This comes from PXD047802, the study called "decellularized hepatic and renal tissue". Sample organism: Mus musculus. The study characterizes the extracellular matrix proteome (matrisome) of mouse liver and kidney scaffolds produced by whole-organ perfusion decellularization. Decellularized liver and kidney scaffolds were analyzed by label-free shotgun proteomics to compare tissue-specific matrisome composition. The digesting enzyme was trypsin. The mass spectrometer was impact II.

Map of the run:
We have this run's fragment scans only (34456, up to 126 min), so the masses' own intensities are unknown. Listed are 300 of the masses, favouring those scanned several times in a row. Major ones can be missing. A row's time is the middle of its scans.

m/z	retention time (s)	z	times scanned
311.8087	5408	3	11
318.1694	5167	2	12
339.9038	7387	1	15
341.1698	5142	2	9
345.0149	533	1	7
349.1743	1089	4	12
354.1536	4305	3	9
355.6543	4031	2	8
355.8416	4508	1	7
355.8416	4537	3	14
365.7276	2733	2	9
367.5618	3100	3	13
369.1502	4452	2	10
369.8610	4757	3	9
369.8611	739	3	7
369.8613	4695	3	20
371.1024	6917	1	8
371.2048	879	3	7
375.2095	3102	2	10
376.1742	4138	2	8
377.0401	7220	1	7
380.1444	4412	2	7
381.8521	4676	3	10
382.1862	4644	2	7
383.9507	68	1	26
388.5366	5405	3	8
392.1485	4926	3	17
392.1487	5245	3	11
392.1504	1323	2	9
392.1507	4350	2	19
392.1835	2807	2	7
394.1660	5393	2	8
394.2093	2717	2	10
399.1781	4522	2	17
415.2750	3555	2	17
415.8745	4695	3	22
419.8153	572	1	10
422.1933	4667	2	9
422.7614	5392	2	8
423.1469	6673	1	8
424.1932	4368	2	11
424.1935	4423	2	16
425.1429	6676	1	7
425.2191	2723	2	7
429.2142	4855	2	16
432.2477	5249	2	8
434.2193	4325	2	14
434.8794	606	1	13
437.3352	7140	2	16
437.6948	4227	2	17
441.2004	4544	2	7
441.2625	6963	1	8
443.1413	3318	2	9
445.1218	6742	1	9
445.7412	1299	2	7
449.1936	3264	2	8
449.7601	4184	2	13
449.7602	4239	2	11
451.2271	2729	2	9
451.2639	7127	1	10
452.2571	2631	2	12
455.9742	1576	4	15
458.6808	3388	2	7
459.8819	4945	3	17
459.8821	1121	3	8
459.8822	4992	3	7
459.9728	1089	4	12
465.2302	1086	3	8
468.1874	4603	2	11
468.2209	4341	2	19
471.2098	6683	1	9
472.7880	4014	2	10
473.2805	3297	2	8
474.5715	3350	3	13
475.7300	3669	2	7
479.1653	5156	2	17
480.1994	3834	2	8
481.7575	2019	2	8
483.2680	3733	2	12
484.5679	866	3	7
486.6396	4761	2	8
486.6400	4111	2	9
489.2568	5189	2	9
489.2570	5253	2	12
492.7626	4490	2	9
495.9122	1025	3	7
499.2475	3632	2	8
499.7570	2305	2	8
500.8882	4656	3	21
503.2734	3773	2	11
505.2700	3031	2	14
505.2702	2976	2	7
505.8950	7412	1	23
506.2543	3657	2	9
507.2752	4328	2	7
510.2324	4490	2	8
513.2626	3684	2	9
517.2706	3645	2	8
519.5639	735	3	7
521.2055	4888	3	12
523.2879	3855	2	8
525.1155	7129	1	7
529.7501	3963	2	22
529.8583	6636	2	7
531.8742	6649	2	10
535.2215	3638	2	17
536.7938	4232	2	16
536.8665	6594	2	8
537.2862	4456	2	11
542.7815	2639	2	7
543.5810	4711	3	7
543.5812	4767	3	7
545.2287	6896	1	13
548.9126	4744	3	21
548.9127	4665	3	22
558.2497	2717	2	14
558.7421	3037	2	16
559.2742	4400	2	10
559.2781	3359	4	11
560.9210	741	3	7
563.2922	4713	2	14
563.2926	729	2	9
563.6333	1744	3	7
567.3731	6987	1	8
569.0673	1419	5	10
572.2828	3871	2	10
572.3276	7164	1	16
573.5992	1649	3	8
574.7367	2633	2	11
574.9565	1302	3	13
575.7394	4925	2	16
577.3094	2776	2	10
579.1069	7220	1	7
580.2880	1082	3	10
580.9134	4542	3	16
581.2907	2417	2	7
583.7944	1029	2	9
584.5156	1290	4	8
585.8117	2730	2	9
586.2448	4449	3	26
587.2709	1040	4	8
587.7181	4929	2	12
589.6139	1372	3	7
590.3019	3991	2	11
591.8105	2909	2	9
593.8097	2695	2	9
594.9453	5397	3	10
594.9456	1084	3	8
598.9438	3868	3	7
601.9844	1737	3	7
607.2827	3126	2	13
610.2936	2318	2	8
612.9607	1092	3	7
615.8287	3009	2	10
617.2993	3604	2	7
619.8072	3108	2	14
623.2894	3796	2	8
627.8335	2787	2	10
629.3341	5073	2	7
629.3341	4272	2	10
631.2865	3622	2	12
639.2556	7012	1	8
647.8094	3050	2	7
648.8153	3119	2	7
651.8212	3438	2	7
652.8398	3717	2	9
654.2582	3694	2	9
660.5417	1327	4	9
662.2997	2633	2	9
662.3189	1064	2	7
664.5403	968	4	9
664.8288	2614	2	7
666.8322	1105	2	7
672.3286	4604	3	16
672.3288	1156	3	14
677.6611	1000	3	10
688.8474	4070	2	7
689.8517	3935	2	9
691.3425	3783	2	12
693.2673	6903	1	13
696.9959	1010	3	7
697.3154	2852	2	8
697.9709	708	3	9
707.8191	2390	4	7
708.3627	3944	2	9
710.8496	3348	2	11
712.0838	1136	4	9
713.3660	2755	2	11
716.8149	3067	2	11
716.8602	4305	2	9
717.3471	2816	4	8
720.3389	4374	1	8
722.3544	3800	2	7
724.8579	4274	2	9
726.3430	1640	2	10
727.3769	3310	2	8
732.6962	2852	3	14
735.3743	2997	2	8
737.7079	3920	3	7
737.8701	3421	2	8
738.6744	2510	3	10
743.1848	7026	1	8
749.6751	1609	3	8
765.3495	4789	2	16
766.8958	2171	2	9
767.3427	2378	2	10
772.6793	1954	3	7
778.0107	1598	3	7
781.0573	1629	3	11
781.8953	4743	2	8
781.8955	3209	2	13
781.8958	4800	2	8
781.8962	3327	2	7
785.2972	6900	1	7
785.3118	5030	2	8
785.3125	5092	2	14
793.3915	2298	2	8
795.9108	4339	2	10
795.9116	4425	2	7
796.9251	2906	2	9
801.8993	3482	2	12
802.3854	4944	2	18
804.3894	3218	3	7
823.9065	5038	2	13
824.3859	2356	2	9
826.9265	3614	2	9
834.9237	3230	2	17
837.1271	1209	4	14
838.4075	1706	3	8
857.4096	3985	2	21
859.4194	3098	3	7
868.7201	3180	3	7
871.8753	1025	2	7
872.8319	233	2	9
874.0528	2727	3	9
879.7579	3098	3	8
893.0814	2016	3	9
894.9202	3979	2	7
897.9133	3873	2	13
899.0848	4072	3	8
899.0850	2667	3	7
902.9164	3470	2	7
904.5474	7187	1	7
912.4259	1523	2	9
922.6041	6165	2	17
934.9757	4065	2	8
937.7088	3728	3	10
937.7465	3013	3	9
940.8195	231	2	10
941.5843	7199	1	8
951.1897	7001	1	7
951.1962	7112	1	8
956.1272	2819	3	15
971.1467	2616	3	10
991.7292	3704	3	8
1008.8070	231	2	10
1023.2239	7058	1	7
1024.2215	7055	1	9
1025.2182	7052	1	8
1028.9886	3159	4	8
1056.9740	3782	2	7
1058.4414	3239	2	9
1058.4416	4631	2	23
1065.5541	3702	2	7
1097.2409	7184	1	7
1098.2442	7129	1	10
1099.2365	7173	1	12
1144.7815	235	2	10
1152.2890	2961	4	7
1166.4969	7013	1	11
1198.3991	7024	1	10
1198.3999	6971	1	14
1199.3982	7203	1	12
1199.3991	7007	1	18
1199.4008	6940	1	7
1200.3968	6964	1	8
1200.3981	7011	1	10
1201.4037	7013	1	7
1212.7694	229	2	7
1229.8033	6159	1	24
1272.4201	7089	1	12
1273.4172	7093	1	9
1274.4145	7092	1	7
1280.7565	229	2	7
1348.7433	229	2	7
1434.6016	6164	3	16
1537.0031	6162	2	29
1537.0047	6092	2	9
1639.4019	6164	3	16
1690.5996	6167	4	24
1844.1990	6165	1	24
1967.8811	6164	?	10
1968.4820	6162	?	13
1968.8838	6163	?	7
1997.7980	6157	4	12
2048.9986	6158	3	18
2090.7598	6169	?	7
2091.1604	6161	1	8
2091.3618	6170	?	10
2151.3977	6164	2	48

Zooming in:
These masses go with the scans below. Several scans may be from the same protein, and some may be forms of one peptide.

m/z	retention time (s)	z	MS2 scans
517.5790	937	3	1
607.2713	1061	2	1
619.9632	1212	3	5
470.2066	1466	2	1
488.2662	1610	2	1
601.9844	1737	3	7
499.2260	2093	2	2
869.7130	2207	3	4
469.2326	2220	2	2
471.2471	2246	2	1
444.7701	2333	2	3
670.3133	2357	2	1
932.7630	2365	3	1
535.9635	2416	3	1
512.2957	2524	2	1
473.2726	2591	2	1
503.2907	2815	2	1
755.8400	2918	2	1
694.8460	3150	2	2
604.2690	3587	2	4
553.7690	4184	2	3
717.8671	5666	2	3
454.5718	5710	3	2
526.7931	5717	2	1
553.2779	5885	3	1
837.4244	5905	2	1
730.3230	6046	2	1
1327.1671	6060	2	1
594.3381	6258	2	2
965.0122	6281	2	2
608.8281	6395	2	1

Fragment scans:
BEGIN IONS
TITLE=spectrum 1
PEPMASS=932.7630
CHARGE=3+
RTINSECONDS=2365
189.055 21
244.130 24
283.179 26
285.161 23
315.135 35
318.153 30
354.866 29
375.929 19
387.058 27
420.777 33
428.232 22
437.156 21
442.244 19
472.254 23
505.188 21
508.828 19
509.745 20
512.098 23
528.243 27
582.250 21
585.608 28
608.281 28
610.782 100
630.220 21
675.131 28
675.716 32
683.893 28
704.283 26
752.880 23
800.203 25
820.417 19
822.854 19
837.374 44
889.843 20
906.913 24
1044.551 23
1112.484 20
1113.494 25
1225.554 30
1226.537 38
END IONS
Interpretation: GEQGPP(+15.99)GPTGPQGPIGQP(+15.99)GPSGADGEP(+15.99)GPR, unlikely
Fragment assignments: 315.14 = b3, 442.24 = y4, 528.24 = y11++, 582.25 = b6, 837.37 = b9, 1112.48 = y12, 1113.49 = y12 iso1, 1225.55 = y13

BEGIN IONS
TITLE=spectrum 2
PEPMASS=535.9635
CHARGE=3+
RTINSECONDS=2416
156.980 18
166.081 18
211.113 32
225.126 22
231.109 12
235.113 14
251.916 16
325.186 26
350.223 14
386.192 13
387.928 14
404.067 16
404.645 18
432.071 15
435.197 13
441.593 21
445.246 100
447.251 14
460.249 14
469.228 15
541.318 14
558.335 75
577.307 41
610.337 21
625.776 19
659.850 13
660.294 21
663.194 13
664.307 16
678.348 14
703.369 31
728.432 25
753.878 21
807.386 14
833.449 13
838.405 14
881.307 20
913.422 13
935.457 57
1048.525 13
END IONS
Interpretation: VTAPHEATAGIIGVNR, probable
Fragment assignments: 445.25 = y4, 558.34 = y5, 703.37 = y14++, 728.43 = y7, 807.39 = b8, 935.46 = b10, 1048.53 = b11

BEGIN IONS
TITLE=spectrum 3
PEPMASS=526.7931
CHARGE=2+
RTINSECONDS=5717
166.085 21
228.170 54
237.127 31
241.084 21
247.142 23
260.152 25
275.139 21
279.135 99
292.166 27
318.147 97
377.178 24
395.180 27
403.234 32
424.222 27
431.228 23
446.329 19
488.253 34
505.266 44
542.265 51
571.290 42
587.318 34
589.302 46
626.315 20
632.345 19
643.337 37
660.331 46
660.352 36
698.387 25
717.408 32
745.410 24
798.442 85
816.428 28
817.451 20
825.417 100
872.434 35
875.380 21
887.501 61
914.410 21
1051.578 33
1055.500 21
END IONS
Interpretation: VKPGYLGTAF, possible
Fragment assignments: 166.09 = y1, 228.17 = b2, 237.13 = y2, 318.15 = int. PGY, 377.18 = y4-H2O, 431.23 = int. PGYL, 488.25 = int. PGYLG, 589.30 = int. PGYLGT, 698.39 = b7-NH3, 798.44 = b8-H2O, 825.42 = y8, 887.50 = b9

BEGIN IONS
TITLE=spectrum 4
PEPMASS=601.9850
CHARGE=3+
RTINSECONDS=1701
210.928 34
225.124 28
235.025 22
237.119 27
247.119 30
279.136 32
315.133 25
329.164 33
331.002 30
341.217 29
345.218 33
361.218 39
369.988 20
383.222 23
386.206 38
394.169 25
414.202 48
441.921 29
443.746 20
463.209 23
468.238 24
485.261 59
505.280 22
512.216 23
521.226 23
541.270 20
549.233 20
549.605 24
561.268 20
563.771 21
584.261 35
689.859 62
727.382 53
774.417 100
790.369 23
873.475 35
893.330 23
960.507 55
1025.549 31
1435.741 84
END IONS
Interpretation: TGPIGPQGAP(+15.99)GKP(+15.99)GPDGLR, unlikely
Fragment assignments: 505.28 = b6-H2O, 689.86 = y14++, 727.38 = y7, 1025.55 = y10, 1435.74 = y15

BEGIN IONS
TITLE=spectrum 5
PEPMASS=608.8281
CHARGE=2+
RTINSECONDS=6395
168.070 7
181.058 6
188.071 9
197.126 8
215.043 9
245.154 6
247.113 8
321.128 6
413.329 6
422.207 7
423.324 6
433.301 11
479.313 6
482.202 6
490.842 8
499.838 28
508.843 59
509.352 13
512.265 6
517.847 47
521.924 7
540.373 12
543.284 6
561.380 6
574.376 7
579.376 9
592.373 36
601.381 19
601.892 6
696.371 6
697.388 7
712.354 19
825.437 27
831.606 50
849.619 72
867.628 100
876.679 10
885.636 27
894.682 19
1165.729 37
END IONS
Interpretation: IPEWWLM(+15.99)IL, possible
Fragment assignments: 712.35 = b5, 825.44 = b6

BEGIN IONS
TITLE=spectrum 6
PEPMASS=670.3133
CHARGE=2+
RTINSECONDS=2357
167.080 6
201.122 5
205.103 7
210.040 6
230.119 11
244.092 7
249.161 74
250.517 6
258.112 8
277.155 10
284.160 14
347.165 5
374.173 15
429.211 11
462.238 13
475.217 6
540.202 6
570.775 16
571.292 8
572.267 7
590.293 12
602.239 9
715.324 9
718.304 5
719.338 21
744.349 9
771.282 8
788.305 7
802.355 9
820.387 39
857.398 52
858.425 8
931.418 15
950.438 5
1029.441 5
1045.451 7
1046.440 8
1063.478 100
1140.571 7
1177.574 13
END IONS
Interpretation: YLDQTEQWEK, confident
Fragment assignments: 244.09 = int. DQ, 249.16 = a2, 277.16 = b2, 374.17 = b3-H2O, 462.24 = y3, 590.29 = y4, 719.34 = y5, 820.39 = y6, 931.42 = y7-NH3, 1045.45 = y8-H2O, 1046.44 = b8-H2O, 1063.48 = y8

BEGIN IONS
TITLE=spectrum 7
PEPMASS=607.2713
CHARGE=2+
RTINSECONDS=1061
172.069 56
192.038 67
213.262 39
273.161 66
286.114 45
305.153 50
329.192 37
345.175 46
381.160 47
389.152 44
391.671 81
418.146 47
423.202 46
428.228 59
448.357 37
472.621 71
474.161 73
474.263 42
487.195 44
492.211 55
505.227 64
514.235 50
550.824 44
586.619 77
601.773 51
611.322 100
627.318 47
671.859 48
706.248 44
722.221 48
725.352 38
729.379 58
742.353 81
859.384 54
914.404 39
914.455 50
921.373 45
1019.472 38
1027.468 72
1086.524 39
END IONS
Interpretation: GEP(+15.99)GDMGPQGPR, possible
Fragment assignments: 329.19 = y3, 474.16 = int. P(+15.99)GDMG, 505.23 = y10-H2O++, 514.24 = y10++, 611.32 = y6, 725.35 = y7-NH3, 742.35 = y7, 914.40 = y9, 1027.47 = y10

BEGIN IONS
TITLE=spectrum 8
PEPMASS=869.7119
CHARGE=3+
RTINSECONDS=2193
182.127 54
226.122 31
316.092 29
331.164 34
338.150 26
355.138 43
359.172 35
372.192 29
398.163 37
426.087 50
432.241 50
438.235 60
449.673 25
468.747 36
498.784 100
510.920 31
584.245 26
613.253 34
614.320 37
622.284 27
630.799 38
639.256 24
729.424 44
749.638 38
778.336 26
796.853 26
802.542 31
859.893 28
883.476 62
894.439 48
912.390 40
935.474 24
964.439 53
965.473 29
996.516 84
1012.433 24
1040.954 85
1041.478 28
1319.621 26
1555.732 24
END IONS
Interpretation: GDP(+15.99)GPSGPP(+15.99)GIP(+15.99)GDDGERGDDGEVGPR, unlikely
Fragment assignments: 614.32 = y6, 622.28 = y12++, 964.44 = b11, 1012.43 = y20++, 1040.95 = y21++

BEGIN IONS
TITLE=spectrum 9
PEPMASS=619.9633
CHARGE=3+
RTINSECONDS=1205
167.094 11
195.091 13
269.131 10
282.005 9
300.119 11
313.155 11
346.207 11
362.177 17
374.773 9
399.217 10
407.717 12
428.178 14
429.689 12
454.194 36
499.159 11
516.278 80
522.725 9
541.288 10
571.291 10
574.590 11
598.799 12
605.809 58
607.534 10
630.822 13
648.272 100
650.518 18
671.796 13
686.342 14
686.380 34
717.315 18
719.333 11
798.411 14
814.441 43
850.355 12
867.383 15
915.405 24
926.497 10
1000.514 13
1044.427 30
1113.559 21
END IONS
Interpretation: GHP(+15.99)GP(+15.99)P(+15.99)GPP(+15.99)GEQGLP(+15.99)GAAGK, possible
Fragment assignments: 167.09 = a2, 195.09 = b2, 300.12 = int. P(+15.99)GE, 346.21 = y4, 399.22 = y9-NH3++, 407.72 = y9++, 428.18 = int. P(+15.99)GEQ, 429.69 = b9++, 454.19 = int. P(+15.99)GP(+15.99)P(+15.99)G, 516.28 = y6, 522.73 = b11++, 605.81 = y13++, 648.27 = b7, 671.80 = b14++, 686.38 = y8, 719.33 = b15-H2O++, 814.44 = y9, 915.41 = b10, 1000.51 = y11, 1044.43 = b11, 1113.56 = y12

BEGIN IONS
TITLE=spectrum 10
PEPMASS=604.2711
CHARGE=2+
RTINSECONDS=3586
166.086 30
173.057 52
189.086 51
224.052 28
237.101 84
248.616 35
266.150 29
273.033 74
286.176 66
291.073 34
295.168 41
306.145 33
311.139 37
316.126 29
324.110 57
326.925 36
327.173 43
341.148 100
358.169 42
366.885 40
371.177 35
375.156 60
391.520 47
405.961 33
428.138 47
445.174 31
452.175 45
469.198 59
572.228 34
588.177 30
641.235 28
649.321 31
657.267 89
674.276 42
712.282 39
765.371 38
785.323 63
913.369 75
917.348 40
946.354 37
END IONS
Interpretation: WEEPDQQLY, possible
Fragment assignments: 295.17 = y2, 316.13 = b2, 445.17 = b3, 785.32 = b6, 913.37 = b7

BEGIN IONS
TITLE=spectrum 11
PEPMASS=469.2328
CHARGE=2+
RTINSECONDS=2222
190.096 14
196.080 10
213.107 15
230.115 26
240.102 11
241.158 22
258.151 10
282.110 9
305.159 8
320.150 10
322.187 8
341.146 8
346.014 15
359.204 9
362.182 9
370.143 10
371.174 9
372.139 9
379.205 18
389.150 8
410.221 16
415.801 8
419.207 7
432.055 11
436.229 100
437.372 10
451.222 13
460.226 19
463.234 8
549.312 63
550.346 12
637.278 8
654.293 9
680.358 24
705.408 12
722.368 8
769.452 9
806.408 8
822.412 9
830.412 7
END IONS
Interpretation: QEMIGGFR, confident
Fragment assignments: 230.12 = a2, 240.10 = b2-H2O, 305.16 = y2-NH3, 322.19 = y2, 362.18 = y3-NH3, 379.21 = y3, 389.15 = b3, 419.21 = y4-NH3, 436.23 = y4, 460.23 = p-H2O++, 549.31 = y5, 680.36 = y6

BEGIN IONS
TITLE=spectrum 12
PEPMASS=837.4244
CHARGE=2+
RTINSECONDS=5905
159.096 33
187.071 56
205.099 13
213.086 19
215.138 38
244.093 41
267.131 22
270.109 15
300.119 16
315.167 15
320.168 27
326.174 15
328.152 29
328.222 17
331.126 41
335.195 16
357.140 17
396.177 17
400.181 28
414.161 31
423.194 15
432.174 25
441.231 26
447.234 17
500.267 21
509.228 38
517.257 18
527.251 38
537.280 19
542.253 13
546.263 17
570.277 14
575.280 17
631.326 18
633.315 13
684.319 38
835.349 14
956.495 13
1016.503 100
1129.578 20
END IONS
Interpretation: SGGETLLPETLENWK, probable
Fragment assignments: 244.09 = int. GGE, 328.15 = int. PET, 328.22 = int. TLL, 331.13 = b4, 414.16 = b5-H2O, 432.17 = b5, 441.23 = int. LPET, 447.23 = y3, 527.25 = b6-H2O, 570.28 = int. PETLE, 684.32 = int. PETLEN, 1016.50 = y8, 1129.58 = y9

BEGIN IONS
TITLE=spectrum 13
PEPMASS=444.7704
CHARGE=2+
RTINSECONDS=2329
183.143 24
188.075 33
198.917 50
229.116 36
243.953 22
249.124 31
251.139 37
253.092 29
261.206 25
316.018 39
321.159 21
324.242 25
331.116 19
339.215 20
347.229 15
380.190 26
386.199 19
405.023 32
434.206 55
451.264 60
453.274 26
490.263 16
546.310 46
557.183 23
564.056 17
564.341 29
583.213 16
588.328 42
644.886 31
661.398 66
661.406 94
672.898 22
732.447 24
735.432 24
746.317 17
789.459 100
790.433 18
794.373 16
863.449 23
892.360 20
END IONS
Interpretation: VGAPIIYR, confident
Fragment assignments: 321.16 = y2-NH3, 451.26 = y3, 564.34 = y4, 661.41 = y5, 732.45 = y6, 789.46 = y7

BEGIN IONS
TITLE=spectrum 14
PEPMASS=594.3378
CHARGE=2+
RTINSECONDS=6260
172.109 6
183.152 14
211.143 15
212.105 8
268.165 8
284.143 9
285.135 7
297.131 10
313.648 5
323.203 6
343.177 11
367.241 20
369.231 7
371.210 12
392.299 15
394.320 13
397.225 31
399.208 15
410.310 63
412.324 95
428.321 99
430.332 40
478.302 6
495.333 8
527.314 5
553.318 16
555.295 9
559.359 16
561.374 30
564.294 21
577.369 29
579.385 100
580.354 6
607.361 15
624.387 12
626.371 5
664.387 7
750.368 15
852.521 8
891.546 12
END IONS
Interpretation: VKPIWPIGMF, possible
Fragment assignments: 211.14 = b2-NH3, 297.13 = y2, 564.29 = y5, 607.36 = b5-NH3, 624.39 = b5, 750.37 = y6, 891.55 = b8

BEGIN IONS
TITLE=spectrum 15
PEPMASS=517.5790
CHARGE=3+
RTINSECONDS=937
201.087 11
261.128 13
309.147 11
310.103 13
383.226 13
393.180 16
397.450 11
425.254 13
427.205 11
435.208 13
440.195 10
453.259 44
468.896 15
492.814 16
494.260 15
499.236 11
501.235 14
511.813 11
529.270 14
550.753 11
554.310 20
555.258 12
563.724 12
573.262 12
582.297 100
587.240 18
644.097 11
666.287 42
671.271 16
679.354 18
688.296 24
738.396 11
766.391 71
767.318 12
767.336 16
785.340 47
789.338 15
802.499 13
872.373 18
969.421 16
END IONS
Interpretation: RPGAAEPSPDGTTGHT, probable
Fragment assignments: 201.09 = int. AE, 393.18 = y8++, 453.26 = b5, 555.26 = y6-H2O, 573.26 = y6, 582.30 = b6, 679.35 = b7, 688.30 = y7, 766.39 = b8, 767.34 = y8-H2O, 785.34 = y8, 872.37 = y9, 969.42 = y10

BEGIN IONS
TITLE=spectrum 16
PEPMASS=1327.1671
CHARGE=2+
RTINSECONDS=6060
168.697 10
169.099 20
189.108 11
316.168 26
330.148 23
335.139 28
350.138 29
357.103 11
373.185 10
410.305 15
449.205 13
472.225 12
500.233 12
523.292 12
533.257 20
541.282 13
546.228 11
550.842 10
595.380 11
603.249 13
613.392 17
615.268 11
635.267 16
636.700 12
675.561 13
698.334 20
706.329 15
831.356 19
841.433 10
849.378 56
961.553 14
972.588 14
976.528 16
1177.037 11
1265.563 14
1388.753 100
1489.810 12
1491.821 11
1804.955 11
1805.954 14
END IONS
Interpretation: SFDVDGLDPAFTPATGTPVLGGLSYR, possible
Fragment assignments: 169.10 = int. PA, 316.17 = int. PAF, 350.14 = b3, 449.21 = b4, 546.23 = b5-H2O, 603.25 = b6-H2O, 831.36 = b8-H2O, 849.38 = b8, 961.55 = y9, 1265.56 = b12, 1388.75 = y14, 1489.81 = y15, 1804.96 = y18, 1805.95 = y18 iso1

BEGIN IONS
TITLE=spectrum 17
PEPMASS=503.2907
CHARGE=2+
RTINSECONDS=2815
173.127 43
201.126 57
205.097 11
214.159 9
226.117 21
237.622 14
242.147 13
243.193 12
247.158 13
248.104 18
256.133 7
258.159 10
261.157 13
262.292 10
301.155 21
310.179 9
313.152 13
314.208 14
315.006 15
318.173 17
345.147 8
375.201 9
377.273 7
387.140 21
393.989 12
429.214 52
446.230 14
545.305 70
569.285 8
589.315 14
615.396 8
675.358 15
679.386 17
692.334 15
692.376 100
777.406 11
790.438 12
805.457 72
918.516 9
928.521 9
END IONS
Interpretation: SLLFVQGNK, confident
Fragment assignments: 173.13 = a2, 201.13 = b2, 261.16 = y2, 301.16 = y3-NH3, 314.21 = b3, 318.17 = y3, 375.20 = int. FVQ, 429.21 = y4-NH3, 446.23 = y4, 545.31 = y5, 675.36 = y6-NH3, 692.38 = y6, 805.46 = y7

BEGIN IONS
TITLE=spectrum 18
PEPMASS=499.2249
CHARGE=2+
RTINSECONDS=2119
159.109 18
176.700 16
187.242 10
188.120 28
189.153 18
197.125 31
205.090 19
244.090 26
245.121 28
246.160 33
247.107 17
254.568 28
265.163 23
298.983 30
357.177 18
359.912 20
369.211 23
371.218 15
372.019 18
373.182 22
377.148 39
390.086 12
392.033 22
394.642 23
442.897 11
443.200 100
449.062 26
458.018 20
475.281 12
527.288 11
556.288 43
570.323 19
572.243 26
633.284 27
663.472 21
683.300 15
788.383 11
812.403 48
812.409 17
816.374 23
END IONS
Interpretation: GRNDLMEY, unlikely
Fragment assignments: 443.20 = b4, 556.29 = b5, 816.37 = b7

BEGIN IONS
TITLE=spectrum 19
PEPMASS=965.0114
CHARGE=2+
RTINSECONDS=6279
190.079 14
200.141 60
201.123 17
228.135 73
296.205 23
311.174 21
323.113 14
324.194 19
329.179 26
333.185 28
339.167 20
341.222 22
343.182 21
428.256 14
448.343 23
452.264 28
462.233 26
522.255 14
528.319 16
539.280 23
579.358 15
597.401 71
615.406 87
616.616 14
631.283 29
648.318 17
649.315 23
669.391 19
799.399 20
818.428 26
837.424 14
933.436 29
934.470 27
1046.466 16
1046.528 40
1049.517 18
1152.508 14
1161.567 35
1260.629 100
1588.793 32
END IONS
Interpretation: NILSQIVDIDGIWEGTR, confident
Fragment assignments: 200.14 = a2, 201.12 = int. LS, 228.14 = b2, 324.19 = b3-NH3, 333.19 = y3, 341.22 = b3, 428.26 = b4, 462.23 = y4, 539.28 = b5-NH3, 631.28 = y5-NH3, 648.32 = y5, 669.39 = b6, 818.43 = y7, 933.44 = y8, 1046.53 = y9, 1161.57 = y10, 1260.63 = y11, 1588.79 = y14

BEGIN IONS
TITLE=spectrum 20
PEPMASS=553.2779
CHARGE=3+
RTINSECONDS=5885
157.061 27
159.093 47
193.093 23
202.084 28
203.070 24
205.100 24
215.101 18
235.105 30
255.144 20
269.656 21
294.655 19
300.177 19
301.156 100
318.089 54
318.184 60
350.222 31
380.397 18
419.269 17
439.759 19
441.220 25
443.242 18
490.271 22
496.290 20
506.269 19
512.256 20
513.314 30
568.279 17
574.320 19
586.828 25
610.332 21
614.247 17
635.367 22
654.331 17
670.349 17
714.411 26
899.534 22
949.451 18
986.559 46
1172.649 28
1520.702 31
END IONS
Interpretation: SDDAPWSGTLDRPLK, likely
Fragment assignments: 159.09 = imm(W), 203.07 = b2, 318.09 = b3, 586.83 = y10++, 899.53 = y8, 986.56 = y9, 1172.65 = y10

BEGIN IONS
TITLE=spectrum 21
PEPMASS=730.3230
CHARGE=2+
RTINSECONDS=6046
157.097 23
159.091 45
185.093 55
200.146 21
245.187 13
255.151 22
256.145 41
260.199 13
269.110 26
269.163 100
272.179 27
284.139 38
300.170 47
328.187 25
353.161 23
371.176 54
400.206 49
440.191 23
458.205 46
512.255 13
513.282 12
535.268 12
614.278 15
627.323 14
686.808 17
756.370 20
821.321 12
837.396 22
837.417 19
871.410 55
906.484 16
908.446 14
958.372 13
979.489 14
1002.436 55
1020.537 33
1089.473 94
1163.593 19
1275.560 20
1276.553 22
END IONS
Interpretation: SPWSMDENLMHI, confident
Fragment assignments: 157.10 = a2, 159.09 = imm(W), 185.09 = b2, 256.15 = int. PW-CO, 269.11 = int. MH, 269.16 = y2, 284.14 = int. PW, 353.16 = b3-H2O, 371.18 = b3, 400.21 = y3, 440.19 = b4-H2O, 458.21 = b4, 513.28 = y4, 627.32 = y5, 686.81 = y11++, 756.37 = y6, 871.41 = y7, 1002.44 = y8, 1089.47 = y9, 1275.56 = y10, 1276.55 = y10 iso1

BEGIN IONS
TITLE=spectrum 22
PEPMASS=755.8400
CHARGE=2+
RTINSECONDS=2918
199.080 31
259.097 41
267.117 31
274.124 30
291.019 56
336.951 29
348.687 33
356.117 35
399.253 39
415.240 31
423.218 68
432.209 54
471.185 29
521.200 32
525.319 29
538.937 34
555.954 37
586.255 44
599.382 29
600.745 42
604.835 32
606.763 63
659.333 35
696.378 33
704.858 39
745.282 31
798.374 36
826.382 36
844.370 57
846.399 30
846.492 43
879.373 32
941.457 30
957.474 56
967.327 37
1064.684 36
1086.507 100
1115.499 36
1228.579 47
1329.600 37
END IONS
Interpretation: VVHSYEELEENY, possible
Fragment assignments: 826.38 = b7-H2O, 844.37 = b7, 957.47 = b8, 1086.51 = b9, 1329.60 = b11

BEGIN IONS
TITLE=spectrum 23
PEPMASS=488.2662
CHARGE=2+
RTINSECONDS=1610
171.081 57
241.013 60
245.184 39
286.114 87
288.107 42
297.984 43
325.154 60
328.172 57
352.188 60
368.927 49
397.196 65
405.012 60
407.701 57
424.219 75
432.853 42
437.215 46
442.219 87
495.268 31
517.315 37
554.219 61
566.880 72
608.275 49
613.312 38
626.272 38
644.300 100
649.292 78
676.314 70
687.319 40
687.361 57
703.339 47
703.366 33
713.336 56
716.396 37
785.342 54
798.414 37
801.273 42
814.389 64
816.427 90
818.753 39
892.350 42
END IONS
Interpretation: RGNNTTSLL, probable
Fragment assignments: 245.18 = y2, 328.17 = b3, 442.22 = b4, 644.30 = b6, 713.34 = b7-H2O

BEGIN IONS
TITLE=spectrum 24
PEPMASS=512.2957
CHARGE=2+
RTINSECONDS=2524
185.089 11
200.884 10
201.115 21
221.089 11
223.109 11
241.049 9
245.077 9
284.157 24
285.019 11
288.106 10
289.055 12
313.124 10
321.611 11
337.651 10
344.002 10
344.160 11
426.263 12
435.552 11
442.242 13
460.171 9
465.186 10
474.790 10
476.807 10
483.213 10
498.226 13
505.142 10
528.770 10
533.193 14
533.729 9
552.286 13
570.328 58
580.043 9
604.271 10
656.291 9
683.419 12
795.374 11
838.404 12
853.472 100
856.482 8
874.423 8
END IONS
Interpretation: GLP(+15.99)GLP(+15.99)GPVGK, unlikely
Fragment assignments: 284.16 = b3, 570.33 = y6, 683.42 = y7, 853.47 = y9

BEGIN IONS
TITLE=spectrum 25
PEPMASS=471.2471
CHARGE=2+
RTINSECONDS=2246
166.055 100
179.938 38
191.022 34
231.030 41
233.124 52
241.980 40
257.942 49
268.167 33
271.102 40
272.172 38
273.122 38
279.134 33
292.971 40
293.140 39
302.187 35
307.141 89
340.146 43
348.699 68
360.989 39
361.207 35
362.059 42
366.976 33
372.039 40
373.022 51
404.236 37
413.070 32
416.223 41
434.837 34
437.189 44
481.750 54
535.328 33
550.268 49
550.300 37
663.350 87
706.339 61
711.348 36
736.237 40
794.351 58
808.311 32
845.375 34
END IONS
Interpretation: NHQGLLLM(+15.99), confident
Fragment assignments: 166.06 = y1, 279.13 = y2, 437.19 = b4, 550.27 = b5, 663.35 = b6

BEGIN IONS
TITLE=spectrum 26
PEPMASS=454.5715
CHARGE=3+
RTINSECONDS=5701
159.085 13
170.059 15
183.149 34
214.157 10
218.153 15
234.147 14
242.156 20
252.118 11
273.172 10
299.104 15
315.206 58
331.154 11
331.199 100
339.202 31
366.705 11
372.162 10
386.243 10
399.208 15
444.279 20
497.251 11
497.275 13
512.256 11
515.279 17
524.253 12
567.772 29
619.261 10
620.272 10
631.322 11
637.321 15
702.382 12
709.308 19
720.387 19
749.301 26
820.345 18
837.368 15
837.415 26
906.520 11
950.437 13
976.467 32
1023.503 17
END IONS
Interpretation: PIQWGHQEAPAK, confident
Fragment assignments: 183.15 = a2, 218.15 = y2, 315.21 = y3, 339.20 = b3, 386.24 = y4, 497.28 = y5-H2O, 512.26 = y9++, 515.28 = y5, 524.25 = b9++, 567.77 = y10-NH3++, 837.42 = y8, 976.47 = b8, 1023.50 = y9

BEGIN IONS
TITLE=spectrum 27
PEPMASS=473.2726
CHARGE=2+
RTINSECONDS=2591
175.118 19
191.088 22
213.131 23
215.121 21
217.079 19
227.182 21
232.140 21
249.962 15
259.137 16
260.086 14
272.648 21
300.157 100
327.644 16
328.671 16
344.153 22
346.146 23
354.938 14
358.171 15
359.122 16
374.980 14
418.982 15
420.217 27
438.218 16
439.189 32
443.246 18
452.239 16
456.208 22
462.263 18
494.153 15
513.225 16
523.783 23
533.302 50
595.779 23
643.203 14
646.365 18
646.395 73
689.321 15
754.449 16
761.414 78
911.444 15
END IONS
Interpretation: ALDLITSGR, confident
Fragment assignments: 175.12 = y1, 232.14 = y2, 300.16 = b3, 420.22 = y4, 533.30 = y5, 646.40 = y6, 761.41 = y7

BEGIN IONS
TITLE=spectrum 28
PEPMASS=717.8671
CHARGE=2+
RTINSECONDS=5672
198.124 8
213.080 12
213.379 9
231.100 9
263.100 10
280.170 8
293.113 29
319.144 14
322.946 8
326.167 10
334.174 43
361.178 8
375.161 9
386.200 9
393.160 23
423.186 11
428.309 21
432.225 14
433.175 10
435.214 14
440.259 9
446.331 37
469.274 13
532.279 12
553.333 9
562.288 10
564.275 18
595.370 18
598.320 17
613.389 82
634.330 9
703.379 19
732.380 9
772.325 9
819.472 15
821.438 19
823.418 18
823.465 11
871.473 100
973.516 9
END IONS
Interpretation: GIYETPAGTILYH, likely
Fragment assignments: 319.14 = y2, 334.17 = b3, 432.23 = y3, 553.33 = int. PAGTIL, 564.28 = b5, 703.38 = y6, 871.47 = y8

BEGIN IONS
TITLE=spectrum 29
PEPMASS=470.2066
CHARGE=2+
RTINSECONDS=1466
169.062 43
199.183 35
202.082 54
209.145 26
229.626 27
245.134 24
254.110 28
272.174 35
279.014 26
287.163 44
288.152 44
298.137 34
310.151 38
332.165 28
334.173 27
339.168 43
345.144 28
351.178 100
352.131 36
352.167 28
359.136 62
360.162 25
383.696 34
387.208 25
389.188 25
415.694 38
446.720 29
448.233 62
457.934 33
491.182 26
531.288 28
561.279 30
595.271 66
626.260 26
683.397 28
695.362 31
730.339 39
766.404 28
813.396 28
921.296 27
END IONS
Interpretation: unknown

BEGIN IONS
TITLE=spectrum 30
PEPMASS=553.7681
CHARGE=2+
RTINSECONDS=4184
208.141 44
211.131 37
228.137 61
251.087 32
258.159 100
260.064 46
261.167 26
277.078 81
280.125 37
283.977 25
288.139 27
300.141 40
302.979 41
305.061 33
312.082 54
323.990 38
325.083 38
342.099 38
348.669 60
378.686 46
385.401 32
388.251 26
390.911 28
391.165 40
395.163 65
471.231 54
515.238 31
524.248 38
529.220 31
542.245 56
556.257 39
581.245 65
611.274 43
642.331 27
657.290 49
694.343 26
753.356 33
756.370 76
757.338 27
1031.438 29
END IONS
Interpretation: WVQDNIANF, possible
Fragment assignments: 258.16 = a2, 280.13 = y2, 756.37 = b6

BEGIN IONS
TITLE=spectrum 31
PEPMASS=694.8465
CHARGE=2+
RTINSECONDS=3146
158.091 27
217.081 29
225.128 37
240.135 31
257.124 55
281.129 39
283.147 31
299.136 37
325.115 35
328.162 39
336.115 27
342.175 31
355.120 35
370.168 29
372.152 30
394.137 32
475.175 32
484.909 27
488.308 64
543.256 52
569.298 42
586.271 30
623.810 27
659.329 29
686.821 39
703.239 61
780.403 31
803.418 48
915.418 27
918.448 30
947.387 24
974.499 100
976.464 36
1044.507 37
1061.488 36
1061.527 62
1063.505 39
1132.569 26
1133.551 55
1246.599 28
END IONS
Interpretation: AANASGNWEELVK, confident
Fragment assignments: 257.12 = b3, 328.16 = b4, 488.31 = y4, 623.81 = y11++, 659.33 = y12++, 803.42 = y6, 974.50 = y8, 1044.51 = y9-NH3, 1061.53 = y9, 1132.57 = y10, 1246.60 = y11

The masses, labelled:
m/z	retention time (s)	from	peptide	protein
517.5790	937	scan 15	RPGAAEPSPDGTTGHT	Fn1
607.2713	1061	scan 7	GEP(+15.99)GDMGPQGPR (only a guess)	Col5a1, if the peptide is right
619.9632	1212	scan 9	GHP(+15.99)GP(+15.99)P(+15.99)GPP(+15.99)GEQGLP(+15.99)GAAGK (only a guess)	Col5a1 (or a close relative), if the peptide is right
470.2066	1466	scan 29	unassigned	-
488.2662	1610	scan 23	RGNNTTSLL	Uqcrc2
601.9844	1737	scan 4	TGPIGPQGAP(+15.99)GKP(+15.99)GPDGLR (only a guess)	Col5a1, if the peptide is right
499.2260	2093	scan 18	GRNDLMEY (only a guess)	Ass1, if the peptide is right
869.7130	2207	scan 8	GDP(+15.99)GPSGPP(+15.99)GIP(+15.99)GDDGERGDDGEVGPR (only a guess)	Col5a1, if the peptide is right
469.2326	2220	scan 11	QEMIGGFR	C3
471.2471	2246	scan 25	NHQGLLLM(+15.99)	Pc
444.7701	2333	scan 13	VGAPIIYR	Acsm2
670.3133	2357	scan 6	YLDQTEQWEK	C3
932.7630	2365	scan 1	GEQGPP(+15.99)GPTGPQGPIGQP(+15.99)GPSGADGEP(+15.99)GPR (only a guess)	Col5a1, if the peptide is right
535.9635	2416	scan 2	VTAPHEATAGIIGVNR	Cltc
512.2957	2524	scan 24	GLP(+15.99)GLP(+15.99)GPVGK (only a guess)	Col4a3, if the peptide is right
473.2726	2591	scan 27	ALDLITSGR	Ehhadh
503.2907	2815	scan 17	SLLFVQGNK	Col4a3
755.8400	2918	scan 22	VVHSYEELEENY (uncertain)	Pc, if the peptide is right
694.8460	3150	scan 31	AANASGNWEELVK	Cltc
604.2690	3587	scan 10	WEEPDQQLY (only a guess)	C3, if the peptide is right
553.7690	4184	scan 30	WVQDNIANF (uncertain)	Ces1d (or a close relative), if the peptide is right
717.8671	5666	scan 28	GIYETPAGTILYH (uncertain)	Ass1, if the peptide is right
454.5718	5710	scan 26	PIQWGHQEAPAK	Acsm2
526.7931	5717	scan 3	VKPGYLGTAF (only a guess)	Acsm2, if the peptide is right
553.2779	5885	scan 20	SDDAPWSGTLDRPLK (uncertain)	Pnlip, if the peptide is right
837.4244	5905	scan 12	SGGETLLPETLENWK	Acsm2
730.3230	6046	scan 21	SPWSMDENLMHI	Ass1
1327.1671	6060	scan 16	SFDVDGLDPAFTPATGTPVLGGLSYR (uncertain)	Arg1, if the peptide is right
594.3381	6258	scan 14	VKPIWPIGMF (uncertain)	Acsm2, if the peptide is right
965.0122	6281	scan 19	NILSQIVDIDGIWEGTR	Pnlip
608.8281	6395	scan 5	IPEWWLM(+15.99)IL (only a guess)	Acsm2, if the peptide is right

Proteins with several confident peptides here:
- Scans 2 and 31: 2 peptides of Clathrin heavy chain 1 (Cltc, Q68FD5). These scans cover residues 305-320 and 1143-1155 of its 1675 residues.
- Scans 6 and 11: 2 peptides of Complement C3 (C3, P01027). These scans cover residues 1027-1036 and 1127-1134 of its 1663 residues. Scan 10 may belong here too.
- Scans 12, 13 and 26: 3 peptides of Acyl-coenzyme A synthetase ACSM2, mitochondrial (Acsm2, Q8K0L3). These scans cover residues 32-43, 310-317 and 337-351 of its 575 residues. Scans 3, 5 and 14 may belong here too.